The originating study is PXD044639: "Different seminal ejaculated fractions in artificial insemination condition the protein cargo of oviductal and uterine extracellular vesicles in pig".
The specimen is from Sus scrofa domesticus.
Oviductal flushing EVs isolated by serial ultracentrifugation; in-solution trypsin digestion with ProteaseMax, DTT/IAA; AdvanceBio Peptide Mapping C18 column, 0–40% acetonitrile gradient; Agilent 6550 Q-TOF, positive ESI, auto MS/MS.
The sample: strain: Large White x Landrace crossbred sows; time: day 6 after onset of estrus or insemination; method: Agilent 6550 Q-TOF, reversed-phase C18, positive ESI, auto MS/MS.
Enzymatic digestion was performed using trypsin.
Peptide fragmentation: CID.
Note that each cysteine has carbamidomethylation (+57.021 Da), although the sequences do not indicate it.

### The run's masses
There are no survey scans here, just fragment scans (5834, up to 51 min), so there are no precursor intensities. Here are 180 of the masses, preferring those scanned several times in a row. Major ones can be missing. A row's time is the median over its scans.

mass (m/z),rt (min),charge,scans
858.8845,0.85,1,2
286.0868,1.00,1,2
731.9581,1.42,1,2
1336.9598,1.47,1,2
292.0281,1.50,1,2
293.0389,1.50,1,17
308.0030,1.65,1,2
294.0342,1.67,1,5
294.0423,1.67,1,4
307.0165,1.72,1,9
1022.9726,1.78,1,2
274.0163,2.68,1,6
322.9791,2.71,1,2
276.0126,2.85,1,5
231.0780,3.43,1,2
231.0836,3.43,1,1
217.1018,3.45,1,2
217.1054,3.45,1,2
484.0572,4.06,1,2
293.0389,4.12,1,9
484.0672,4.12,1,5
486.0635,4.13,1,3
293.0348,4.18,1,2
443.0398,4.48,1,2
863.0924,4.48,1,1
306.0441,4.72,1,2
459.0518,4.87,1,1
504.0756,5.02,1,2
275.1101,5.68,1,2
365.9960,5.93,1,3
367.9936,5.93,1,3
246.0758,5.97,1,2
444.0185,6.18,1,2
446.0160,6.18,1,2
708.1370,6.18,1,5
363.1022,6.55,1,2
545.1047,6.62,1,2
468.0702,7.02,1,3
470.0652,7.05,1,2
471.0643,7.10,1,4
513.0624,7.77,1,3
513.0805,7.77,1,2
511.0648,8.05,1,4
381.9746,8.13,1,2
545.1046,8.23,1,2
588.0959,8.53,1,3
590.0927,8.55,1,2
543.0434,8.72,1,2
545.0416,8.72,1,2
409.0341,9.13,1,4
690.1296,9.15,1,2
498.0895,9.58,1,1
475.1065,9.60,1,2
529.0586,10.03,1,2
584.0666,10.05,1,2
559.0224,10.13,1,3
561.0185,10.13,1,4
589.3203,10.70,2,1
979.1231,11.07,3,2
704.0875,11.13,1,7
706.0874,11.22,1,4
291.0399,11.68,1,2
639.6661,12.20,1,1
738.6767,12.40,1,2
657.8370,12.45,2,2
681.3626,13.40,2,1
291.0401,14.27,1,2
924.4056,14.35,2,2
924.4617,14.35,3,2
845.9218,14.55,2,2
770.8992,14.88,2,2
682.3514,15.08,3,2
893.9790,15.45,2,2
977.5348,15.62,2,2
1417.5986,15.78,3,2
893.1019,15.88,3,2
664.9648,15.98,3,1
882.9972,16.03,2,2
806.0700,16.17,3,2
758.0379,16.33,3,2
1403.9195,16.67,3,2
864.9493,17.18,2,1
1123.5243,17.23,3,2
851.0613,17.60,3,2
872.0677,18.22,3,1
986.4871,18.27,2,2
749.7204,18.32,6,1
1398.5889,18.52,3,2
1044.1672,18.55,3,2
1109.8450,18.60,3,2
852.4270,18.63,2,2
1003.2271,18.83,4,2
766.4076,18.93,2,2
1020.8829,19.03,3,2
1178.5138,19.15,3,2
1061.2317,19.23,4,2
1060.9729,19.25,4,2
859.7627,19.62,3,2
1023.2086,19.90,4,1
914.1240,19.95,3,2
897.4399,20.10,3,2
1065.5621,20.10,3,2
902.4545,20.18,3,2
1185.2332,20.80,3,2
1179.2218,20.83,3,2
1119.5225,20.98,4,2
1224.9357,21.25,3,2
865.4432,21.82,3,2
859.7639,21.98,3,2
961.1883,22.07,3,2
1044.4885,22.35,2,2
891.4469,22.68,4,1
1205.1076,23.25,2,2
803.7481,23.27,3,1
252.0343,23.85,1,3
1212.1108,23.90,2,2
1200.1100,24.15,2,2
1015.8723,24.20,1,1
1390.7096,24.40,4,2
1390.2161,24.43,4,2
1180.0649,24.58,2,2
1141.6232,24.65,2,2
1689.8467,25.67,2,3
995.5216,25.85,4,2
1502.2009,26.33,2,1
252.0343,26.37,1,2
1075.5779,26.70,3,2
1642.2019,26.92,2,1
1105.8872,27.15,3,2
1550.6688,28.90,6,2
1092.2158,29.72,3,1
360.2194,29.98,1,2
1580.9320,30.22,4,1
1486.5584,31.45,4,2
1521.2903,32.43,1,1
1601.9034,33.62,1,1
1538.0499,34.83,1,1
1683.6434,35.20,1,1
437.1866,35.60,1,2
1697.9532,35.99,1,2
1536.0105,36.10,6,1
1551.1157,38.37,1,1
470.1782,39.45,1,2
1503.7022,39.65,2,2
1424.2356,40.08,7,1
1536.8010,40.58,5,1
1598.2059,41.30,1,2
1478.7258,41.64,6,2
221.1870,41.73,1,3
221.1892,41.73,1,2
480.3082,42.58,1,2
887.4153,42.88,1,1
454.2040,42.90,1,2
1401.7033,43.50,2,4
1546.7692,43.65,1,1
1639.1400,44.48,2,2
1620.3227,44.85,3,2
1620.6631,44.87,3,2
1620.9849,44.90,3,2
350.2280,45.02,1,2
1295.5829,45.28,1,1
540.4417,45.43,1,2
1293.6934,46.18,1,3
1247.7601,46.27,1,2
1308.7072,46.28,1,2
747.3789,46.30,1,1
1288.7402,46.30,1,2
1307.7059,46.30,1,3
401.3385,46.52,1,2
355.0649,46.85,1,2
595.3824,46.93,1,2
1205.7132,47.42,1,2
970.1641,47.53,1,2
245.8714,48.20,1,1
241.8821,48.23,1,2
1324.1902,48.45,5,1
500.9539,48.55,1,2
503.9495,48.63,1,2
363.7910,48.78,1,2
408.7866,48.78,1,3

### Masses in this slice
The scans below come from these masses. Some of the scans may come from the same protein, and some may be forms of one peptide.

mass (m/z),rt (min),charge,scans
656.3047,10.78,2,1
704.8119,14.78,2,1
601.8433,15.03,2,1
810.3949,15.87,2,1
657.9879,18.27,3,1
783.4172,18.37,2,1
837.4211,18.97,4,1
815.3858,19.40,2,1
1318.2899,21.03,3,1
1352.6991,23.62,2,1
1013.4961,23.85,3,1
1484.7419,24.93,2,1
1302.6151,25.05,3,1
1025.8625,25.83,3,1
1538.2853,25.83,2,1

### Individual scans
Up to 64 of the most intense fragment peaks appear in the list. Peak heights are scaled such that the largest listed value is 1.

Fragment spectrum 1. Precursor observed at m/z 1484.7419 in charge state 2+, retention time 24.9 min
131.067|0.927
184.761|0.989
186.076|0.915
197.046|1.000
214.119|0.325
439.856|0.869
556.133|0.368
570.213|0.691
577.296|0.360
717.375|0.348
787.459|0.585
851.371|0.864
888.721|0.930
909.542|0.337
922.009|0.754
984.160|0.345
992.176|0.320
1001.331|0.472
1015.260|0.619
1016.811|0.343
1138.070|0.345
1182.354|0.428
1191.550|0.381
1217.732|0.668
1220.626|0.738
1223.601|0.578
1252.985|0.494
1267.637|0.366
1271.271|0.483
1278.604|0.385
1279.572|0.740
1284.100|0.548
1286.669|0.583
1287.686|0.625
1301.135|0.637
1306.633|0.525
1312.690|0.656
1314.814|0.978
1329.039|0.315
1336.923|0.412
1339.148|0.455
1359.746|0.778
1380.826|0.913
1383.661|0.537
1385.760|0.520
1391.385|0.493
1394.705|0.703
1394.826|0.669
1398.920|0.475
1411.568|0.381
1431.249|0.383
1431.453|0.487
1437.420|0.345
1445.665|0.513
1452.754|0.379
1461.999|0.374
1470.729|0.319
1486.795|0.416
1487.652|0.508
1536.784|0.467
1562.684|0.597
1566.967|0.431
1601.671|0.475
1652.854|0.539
Ion assignments:
  787.459 y7
  1286.669 y12
  1385.760 y13
  1486.795 y14
  851.371 b8
  1278.604 b12
  1452.754 prec-CH4SO²⁺
Peptide call: SGM(+15.99)ALM(+15.99)EVNLLSGFTVPSDSLPLSETLK (prob. 0.60)
From: CD109 molecule (A0A8D1YUA6), if the peptide is right

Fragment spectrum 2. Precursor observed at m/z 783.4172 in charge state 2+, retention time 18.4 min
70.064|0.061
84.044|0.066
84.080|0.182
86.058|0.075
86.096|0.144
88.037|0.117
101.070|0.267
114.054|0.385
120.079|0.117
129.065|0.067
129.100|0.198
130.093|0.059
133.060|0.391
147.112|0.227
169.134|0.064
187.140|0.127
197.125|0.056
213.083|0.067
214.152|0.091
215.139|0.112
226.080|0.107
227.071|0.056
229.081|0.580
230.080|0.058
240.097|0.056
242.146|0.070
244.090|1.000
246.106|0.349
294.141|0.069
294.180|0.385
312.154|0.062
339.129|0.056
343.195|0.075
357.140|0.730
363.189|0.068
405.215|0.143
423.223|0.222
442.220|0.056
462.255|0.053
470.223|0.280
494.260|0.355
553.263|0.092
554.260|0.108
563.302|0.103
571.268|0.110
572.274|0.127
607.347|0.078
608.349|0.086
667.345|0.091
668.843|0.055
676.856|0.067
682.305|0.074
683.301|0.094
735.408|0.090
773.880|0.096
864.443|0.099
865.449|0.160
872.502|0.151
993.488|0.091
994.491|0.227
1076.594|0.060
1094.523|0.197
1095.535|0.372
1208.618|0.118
Ion assignments:
  147.112 y1
  363.189 y3
  462.255 y4
  563.302 y5
  872.502 y8
  1076.594 y10
  215.139 b2
  343.195 b3
  129.100 y1-H2O
  667.345 y12-H2O²⁺
  197.125 b2-H2O
  70.064 imm. P
  84.044 imm. Q-NH3
  84.080 imm. K-NH3
  86.096 imm. L/I
  88.037 imm. D
  101.070 imm. Q
  120.079 imm. F
Peptide call: TLQM(+15.99)GFPVITVDTK (prob. 0.90)
From: Aminopeptidase N (ANPEP, P15145)

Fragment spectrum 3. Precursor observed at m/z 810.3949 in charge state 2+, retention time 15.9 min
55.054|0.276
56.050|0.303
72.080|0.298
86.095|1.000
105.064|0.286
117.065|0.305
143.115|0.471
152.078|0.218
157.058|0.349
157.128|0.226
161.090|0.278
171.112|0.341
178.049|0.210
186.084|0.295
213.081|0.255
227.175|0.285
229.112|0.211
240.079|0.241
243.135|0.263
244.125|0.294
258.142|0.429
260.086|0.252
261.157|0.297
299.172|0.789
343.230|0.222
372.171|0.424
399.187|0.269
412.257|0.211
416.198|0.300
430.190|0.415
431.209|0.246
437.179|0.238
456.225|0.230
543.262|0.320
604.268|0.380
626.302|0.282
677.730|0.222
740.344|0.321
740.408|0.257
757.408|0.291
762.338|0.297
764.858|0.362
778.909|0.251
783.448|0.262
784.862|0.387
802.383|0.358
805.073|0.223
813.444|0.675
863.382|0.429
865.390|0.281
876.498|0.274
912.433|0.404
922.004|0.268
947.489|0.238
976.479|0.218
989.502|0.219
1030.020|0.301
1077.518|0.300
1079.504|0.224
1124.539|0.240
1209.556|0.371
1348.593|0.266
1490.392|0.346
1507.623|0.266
Ion assignments:
  604.268 y5
  762.338 y7
  863.382 y8
  976.479 y9
  1077.518 y10
  171.112 b2
  258.142 b3
  430.190 b5
  543.262 b6
  757.408 b8
  626.302 b7-H2O
  143.115 a2
  260.086 SGD internal
  86.095 imm. L/I
Peptide call: GISGDITLTSASHTM(+15.99)I (prob. 0.95)
From: Galectin (A0A8D1CPB2)

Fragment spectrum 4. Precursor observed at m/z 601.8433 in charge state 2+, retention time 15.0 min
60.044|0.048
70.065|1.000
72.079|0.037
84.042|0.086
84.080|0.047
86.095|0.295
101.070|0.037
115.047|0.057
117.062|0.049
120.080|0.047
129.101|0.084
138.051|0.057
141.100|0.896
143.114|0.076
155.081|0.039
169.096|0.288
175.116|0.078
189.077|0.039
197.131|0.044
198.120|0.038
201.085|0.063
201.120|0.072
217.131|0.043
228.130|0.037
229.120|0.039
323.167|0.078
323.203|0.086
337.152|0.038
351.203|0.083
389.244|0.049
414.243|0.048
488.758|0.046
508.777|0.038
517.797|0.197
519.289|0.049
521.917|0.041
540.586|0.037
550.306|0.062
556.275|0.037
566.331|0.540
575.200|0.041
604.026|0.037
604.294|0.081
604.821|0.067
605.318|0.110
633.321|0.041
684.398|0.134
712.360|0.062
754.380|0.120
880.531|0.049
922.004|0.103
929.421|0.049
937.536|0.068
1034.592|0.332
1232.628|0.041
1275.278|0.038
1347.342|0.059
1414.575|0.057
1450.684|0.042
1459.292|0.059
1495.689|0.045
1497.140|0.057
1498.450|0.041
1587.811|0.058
Ion assignments:
  175.116 y1
  684.398 y6
  880.531 y8
  937.536 y9
  1034.592 y10
  517.797 y10²⁺
  566.331 y11²⁺
  169.096 b2
  323.167 b4
  519.289 b6
  141.100 a2
  155.081 PG internal
  70.065 imm. P
  72.079 imm. V
  86.095 imm. L/I
Peptide call: APPGPVPEGLIR (prob. 0.99)
From: Glutathione S-transferase omega-1 (GSTO1, Q9N1F5)

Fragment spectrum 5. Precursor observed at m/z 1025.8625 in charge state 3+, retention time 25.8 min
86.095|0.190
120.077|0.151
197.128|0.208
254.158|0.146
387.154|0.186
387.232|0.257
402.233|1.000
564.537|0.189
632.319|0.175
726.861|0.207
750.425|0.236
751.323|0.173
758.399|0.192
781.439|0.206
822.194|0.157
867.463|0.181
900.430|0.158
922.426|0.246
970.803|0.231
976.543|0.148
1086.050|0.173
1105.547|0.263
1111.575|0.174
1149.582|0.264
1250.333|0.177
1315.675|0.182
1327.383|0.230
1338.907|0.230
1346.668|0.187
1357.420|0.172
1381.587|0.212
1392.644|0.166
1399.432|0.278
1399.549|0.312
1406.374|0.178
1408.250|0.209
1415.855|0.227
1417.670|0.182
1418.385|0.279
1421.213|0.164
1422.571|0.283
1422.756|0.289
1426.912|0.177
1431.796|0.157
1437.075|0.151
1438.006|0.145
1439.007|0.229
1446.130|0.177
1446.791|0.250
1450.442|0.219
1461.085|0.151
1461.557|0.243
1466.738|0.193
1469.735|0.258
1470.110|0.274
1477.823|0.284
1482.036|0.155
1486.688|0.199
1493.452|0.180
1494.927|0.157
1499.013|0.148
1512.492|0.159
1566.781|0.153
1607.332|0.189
Ion assignments:
  402.233 y4
  758.399 y7
  1149.582 y10
  781.439 y14²⁺
  867.463 b8
  86.095 imm. L/I
Peptide call: VYGSFLVTPESGYNVSLLYDLENLPASK (prob. 0.60)
From: Arp2/3 complex 34 kDa subunit (ARPC2, A0A4X1UM70), if the peptide is right

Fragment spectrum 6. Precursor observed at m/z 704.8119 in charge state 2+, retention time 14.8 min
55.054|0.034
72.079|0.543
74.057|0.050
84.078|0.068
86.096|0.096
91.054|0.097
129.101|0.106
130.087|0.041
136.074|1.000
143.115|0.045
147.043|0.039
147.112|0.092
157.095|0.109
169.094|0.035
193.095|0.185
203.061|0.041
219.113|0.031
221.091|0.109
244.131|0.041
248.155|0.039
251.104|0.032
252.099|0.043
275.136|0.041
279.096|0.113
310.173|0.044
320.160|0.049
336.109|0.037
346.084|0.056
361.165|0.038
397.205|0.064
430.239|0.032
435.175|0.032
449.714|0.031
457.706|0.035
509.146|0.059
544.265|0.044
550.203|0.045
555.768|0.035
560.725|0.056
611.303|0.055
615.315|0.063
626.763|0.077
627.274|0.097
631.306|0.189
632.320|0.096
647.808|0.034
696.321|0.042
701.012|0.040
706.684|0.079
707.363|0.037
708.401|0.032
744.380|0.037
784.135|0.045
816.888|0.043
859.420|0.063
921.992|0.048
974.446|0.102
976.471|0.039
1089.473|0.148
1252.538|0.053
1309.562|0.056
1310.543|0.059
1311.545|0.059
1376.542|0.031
Ion assignments:
  147.112 y1
  310.173 y2
  397.205 y3
  631.306 y5
  744.380 y6
  859.420 y7
  974.446 y8
  1089.473 y9
  1252.538 y10
  626.763 y10²⁺
  1309.562 y11
  157.095 b2
  320.160 b3
  130.087 y1-NH3
  129.101 a2
  193.095 GY-CO internal
  221.091 GY internal
  279.096 YD internal
  346.084 DDD internal
  509.146 YDDD internal
  72.079 imm. V
  86.096 imm. L/I
  136.074 imm. Y
Peptide call: VGYDDDISFSYK (prob. 0.99)
From: Oviduct-specific glycoprotein (OVGP1, Q28990)

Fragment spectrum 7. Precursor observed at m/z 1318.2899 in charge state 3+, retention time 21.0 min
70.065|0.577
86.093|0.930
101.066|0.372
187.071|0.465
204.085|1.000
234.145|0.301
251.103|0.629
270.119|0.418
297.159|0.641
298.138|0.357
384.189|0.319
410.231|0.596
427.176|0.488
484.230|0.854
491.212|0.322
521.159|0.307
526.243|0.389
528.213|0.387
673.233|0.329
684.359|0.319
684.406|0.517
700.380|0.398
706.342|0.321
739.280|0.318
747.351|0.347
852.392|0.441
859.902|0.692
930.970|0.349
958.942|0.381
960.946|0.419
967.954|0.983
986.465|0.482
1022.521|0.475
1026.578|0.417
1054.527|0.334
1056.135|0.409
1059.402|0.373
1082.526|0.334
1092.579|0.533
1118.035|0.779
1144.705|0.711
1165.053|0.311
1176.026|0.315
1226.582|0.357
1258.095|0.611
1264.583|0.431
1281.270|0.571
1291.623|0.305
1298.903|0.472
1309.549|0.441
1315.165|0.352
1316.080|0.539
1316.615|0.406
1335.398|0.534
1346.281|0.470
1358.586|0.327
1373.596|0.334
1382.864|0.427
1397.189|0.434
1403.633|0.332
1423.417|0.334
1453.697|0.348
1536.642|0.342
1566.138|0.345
Ion assignments:
  234.145 y2
  684.359 y6
  1309.549 y11
  859.902 y15²⁺
  700.380 b7
  1082.526 b11
  1118.035 b22²⁺
  958.942 y17-NH3²⁺
  70.065 imm. P
  86.093 imm. L/I
Peptide call: VMAVDALASSHPLTTPAEEVNTPAQISEM(+15.99)FDSISYSK (prob. 0.60)
From: Aminopeptidase N (ANPEP, P15145), if the peptide is right

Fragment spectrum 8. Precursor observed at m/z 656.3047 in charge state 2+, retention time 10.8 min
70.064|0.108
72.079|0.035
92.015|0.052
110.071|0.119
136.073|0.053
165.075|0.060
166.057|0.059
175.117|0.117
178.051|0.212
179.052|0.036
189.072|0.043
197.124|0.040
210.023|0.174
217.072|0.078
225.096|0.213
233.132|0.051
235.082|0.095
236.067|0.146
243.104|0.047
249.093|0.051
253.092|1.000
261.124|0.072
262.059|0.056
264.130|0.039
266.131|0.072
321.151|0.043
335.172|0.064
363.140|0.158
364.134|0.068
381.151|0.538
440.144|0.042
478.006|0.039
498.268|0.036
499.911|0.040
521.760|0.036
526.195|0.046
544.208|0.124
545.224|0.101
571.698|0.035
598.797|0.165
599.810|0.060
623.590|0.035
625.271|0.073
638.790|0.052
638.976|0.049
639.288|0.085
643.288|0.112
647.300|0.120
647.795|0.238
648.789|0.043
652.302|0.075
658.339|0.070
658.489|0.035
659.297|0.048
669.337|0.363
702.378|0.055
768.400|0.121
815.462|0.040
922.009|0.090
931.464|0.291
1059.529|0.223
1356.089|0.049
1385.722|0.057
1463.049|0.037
Ion assignments:
  175.117 y1
  669.337 y5
  335.172 y5²⁺
  768.400 y6
  931.464 y7
  1059.529 y8
  598.797 y9²⁺
  253.092 b2
  381.151 b3
  544.208 b4
  643.288 b5
  321.151 y2-NH3
  652.302 y5-NH3
  521.760 y8-NH3²⁺
  235.082 b2-H2O
  363.140 b3-H2O
  526.195 b4-H2O
  625.271 b5-H2O
  225.096 a2
  647.300 prec-H2O²⁺
  647.795 prec-NH3²⁺
  261.124 PY internal
  70.064 imm. P
  72.079 imm. V
  110.071 imm. H
  136.073 imm. Y
Peptide call: DHQYVPYAYR (prob. 0.99)
From: Oviduct-specific glycoprotein (OVGP1, Q28990)

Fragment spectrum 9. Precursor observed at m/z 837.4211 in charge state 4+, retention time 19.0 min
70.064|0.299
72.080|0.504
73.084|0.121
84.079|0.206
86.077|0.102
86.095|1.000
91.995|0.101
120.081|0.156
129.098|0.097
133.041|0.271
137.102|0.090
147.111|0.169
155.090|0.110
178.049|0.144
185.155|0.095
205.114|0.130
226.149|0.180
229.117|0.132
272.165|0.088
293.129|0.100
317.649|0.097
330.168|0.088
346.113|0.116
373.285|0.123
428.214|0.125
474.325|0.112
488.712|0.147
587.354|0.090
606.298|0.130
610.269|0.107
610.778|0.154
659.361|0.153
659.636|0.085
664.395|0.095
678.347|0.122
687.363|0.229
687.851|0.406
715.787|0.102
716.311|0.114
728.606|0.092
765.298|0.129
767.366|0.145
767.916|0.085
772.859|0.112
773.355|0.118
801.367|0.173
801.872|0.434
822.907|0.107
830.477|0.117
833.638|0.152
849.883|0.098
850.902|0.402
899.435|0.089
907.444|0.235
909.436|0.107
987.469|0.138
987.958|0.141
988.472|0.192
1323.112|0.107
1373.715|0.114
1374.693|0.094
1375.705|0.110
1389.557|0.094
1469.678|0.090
Ion assignments:
  147.111 y1
  373.285 y3
  474.325 y4
  830.477 y7
  1373.715 y12
  687.363 y12²⁺
  767.366 y13²⁺
  610.269 b12²⁺
  716.311 b14²⁺
  772.859 b15²⁺
  801.367 b16²⁺
  850.902 b17²⁺
  907.444 b18²⁺
  987.469 b19²⁺
  678.347 y12-H2O²⁺
  606.298 b7-NH3
  229.117 DL internal
  346.113 GCQ internal
  70.064 imm. P
  72.080 imm. V
  86.095 imm. L/I
  133.041 imm. C(cam)
  773.355 b15²⁺ 13C
Peptide call: KPPDAGGCLHADPDLGVLCPTGCQLQDTLLK (prob. 0.90)
From: Fibrinogen beta chain (A0A8D0Z5X4)

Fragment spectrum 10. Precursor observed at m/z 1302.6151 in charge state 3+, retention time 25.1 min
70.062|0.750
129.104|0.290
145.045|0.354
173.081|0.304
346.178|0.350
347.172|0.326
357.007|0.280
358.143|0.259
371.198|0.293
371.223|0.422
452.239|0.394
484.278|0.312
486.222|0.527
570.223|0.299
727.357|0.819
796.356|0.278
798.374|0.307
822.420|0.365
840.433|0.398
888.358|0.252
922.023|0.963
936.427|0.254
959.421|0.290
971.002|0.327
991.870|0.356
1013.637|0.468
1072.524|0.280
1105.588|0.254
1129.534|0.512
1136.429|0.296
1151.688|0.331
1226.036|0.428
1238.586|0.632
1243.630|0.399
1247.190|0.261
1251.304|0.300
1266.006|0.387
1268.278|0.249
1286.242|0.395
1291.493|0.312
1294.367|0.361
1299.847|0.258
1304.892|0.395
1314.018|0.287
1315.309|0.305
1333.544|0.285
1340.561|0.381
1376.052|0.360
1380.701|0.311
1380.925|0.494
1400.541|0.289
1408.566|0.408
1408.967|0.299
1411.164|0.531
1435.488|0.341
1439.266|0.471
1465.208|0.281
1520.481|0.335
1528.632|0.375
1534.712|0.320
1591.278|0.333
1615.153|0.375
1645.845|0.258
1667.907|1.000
Ion assignments:
  796.356 y6
  959.421 y7
  1072.524 y8
  1129.534 y9
  727.357 b6
  840.433 b7
  371.223 y3-H2O
  822.420 b7-H2O
  1105.588 b10-H2O
  70.062 imm. P
Peptide call: QIQDLEIPSVEVDPCGDAQAAAEGAVLGLYEYDELK (prob. 0.60)
From: Cytosol aminopeptidase (LAP3, P28839), if the peptide is right

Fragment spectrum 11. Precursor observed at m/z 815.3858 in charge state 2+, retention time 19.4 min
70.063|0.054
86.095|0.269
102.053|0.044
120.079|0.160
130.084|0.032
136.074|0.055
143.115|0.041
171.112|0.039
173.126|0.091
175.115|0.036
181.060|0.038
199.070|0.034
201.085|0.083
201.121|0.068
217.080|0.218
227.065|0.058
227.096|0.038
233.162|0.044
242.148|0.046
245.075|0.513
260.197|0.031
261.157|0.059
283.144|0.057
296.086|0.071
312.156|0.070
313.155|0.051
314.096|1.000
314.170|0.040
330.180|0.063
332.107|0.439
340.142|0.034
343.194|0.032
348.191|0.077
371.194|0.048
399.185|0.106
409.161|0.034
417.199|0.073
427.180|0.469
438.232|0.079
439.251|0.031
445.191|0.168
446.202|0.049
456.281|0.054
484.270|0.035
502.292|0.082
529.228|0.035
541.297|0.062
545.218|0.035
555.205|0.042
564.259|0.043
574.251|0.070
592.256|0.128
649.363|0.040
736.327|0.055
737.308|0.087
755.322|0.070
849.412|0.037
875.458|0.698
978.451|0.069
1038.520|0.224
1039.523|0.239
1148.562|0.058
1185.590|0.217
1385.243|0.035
Ion assignments:
  260.197 y2
  502.292 y4
  649.363 y5
  875.458 y7
  438.232 y7²⁺
  1038.520 y8
  1185.590 y9
  245.075 b2
  332.107 b3
  445.191 b4
  592.256 b5
  755.322 b6
  130.084 y1-NH3
  227.065 b2-H2O
  314.096 b3-H2O
  427.180 b4-H2O
  574.251 b5-H2O
  737.308 b6-H2O
  217.080 a2
  173.126 SI-CO internal
  201.121 SI internal
  233.162 IF-CO internal
  242.148 QL internal
  261.157 IF internal
  330.180 SIF-H2O internal
  348.191 SIF internal
  70.063 imm. P
  86.095 imm. L/I
  102.053 imm. E
  120.079 imm. F
  136.074 imm. Y
  1039.523 y8 13C
Peptide call: DESIFYPEFNQLK (prob. 0.99)
From: Oviduct-specific glycoprotein (OVGP1, Q28990)

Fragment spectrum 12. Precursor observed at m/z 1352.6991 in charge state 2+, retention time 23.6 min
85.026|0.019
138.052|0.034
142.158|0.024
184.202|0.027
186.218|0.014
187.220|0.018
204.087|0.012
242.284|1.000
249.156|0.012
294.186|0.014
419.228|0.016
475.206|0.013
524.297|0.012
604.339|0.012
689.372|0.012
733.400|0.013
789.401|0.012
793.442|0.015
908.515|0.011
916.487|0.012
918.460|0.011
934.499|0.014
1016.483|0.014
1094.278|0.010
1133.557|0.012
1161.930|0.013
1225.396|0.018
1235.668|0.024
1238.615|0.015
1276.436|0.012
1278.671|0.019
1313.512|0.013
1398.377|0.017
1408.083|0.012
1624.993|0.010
Ion assignments:
  793.442 y7
  604.339 b5
  934.499 b8
  916.487 b8-H2O
Peptide call: VLEVYTTQPGIQFYTGNFLDGTLK (prob. 0.60)
From: Galactose mutarotase (GALM, Q9GKX6), if the peptide is right

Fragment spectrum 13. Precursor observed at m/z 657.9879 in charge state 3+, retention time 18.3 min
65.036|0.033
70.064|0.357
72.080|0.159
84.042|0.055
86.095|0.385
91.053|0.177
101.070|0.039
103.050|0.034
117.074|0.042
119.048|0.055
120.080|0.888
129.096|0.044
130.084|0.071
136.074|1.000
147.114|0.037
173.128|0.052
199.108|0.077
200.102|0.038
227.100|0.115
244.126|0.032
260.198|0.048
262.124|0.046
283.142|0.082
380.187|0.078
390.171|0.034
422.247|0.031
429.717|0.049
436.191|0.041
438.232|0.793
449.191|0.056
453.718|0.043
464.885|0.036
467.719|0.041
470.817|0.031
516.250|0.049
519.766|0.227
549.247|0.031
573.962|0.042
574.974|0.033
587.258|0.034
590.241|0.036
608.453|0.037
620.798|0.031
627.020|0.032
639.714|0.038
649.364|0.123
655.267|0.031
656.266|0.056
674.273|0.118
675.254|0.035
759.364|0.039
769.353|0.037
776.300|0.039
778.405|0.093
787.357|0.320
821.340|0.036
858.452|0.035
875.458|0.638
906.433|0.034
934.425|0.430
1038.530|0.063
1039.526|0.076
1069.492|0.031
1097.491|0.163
Against scan 11, this peptide measures about 342.18 Da heavier. The peaks in common include that scan's y2, y5, y7, y7²⁺ and y8. Shifted by that mass: that scan's b4 to 787.357 (b7 here), b5 to 934.425 (b8 here), b6 to 1097.491 (b9 here).
Ion assignments:
  147.114 y1
  260.198 y2
  649.364 y5
  778.405 y6
  875.458 y7
  438.232 y7²⁺
  1038.530 y8
  519.766 y8²⁺
  674.273 b6
  787.357 b7
  934.425 b8
  467.719 b8²⁺
  1097.491 b9
  549.247 b9²⁺
  429.717 y7-NH3²⁺
  656.266 b6-H2O
  769.353 b7-H2O
  759.364 a7
  906.433 a8
  1069.492 a9
  199.108 PE-CO internal
  227.100 PE internal
  70.064 imm. P
  86.095 imm. L/I
  101.070 imm. Q
  120.080 imm. F
  136.074 imm. Y
  1039.526 y8 13C
Peptide call: DARDESIFYPEFNQLK (prob. 0.99)
From: Oviduct-specific glycoprotein (OVGP1, Q28990)

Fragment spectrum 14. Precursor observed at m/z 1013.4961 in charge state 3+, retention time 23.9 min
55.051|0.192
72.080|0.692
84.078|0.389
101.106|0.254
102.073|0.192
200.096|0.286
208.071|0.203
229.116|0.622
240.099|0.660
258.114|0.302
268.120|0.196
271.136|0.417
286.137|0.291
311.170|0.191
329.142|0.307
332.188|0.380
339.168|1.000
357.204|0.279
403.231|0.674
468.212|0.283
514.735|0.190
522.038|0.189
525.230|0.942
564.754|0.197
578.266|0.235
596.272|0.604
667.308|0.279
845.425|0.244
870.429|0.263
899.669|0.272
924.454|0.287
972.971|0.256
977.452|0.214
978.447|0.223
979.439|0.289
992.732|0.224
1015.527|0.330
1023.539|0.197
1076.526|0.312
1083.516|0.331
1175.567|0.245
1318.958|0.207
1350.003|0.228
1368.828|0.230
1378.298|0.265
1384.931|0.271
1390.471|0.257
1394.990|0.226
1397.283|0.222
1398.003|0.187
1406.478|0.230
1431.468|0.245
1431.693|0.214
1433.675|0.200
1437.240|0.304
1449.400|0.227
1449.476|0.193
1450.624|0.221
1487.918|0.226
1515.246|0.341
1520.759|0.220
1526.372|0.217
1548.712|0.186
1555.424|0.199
Ion assignments:
  332.188 y3
  403.231 y4
  977.452 y9
  1076.526 y10
  1431.693 y13
  972.971 y20²⁺
  240.099 b2
  339.168 b3
  468.212 b4
  525.230 b5
  596.272 b6
  667.308 b7
  578.266 b6-H2O
  311.170 a3
  72.080 imm. V
  978.447 y9 13C
Peptide call: (-17.03)-QQVEGAAQEAVTAAGAAAQQVVDQTTEAGQK (prob. 0.90)
From: Adiposis regulatory factor (ADIRF, A0A8D1K8D8)

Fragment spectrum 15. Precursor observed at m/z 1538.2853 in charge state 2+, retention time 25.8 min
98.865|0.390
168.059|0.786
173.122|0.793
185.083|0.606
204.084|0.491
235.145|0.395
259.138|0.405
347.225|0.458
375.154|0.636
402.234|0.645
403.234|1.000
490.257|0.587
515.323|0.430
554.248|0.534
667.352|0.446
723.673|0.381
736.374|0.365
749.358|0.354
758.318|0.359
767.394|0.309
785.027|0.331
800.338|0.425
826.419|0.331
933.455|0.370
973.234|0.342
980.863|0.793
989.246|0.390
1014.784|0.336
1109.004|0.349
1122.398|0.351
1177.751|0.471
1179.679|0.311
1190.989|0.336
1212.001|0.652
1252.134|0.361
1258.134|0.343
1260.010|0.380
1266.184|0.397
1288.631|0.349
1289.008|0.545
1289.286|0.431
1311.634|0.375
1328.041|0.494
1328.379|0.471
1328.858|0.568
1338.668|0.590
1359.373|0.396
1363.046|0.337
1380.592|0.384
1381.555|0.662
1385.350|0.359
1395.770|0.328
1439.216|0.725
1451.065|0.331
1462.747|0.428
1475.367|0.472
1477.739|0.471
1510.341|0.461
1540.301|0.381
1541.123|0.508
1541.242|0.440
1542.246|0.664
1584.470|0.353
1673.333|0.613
Ion assignments:
  402.234 y4
  515.323 y5
  667.352 b6
  235.145 a2
Peptide call: VYGSFLVTPESGYNVSLLYDLENLPASK (prob. 0.60)
From: Arp2/3 complex 34 kDa subunit (ARPC2, A0A4X1UM70), if the peptide is right

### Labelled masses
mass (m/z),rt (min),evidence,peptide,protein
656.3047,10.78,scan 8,DHQYVPYAYR,OVGP1
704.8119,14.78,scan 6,VGYDDDISFSYK,OVGP1
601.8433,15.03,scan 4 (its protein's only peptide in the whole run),APPGPVPEGLIR,GSTO1 (rests on one peptide)
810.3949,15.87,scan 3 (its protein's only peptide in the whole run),GISGDITLTSASHTM(+15.99)I,Galectin (A0A8D1CPB2) (rests on one peptide)
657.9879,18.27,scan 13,DARDESIFYPEFNQLK,OVGP1
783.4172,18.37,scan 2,TLQM(+15.99)GFPVITVDTK,ANPEP
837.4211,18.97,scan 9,KPPDAGGCLHADPDLGVLCPTGCQLQDTLLK,Fibrinogen beta chain (A0A8D0Z5X4)
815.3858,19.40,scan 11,DESIFYPEFNQLK,OVGP1
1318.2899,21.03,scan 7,VMAVDALASSHPLTTPAEEVNTPAQISEM(+15.99)FDSISYSK (uncertain),"ANPEP, if the peptide is right"
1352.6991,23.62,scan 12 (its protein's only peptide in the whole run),VLEVYTTQPGIQFYTGNFLDGTLK (uncertain),"GALM, if the peptide is right (rests on one peptide)"
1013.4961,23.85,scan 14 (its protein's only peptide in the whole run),(-17.03)-QQVEGAAQEAVTAAGAAAQQVVDQTTEAGQK,ADIRF (rests on one peptide)
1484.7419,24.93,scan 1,SGM(+15.99)ALM(+15.99)EVNLLSGFTVPSDSLPLSETLK (uncertain),"CD109 molecule (A0A8D1YUA6), if the peptide is right"
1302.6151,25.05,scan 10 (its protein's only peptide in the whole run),QIQDLEIPSVEVDPCGDAQAAAEGAVLGLYEYDELK (uncertain),"LAP3, if the peptide is right (rests on one peptide)"
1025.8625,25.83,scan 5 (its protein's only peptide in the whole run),VYGSFLVTPESGYNVSLLYDLENLPASK (uncertain),"ARPC2, if the peptide is right (rests on one peptide)"
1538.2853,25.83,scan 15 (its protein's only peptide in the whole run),VYGSFLVTPESGYNVSLLYDLENLPASK (uncertain),"ARPC2, if the peptide is right (rests on one peptide)"

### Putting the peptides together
- Scans 6, 8, 11 and 13: 4 peptides of Oviduct-specific glycoprotein (OVGP1, Q28990). These scans cover residues 70-85, 315-324 and 329-340 of its 527 residues.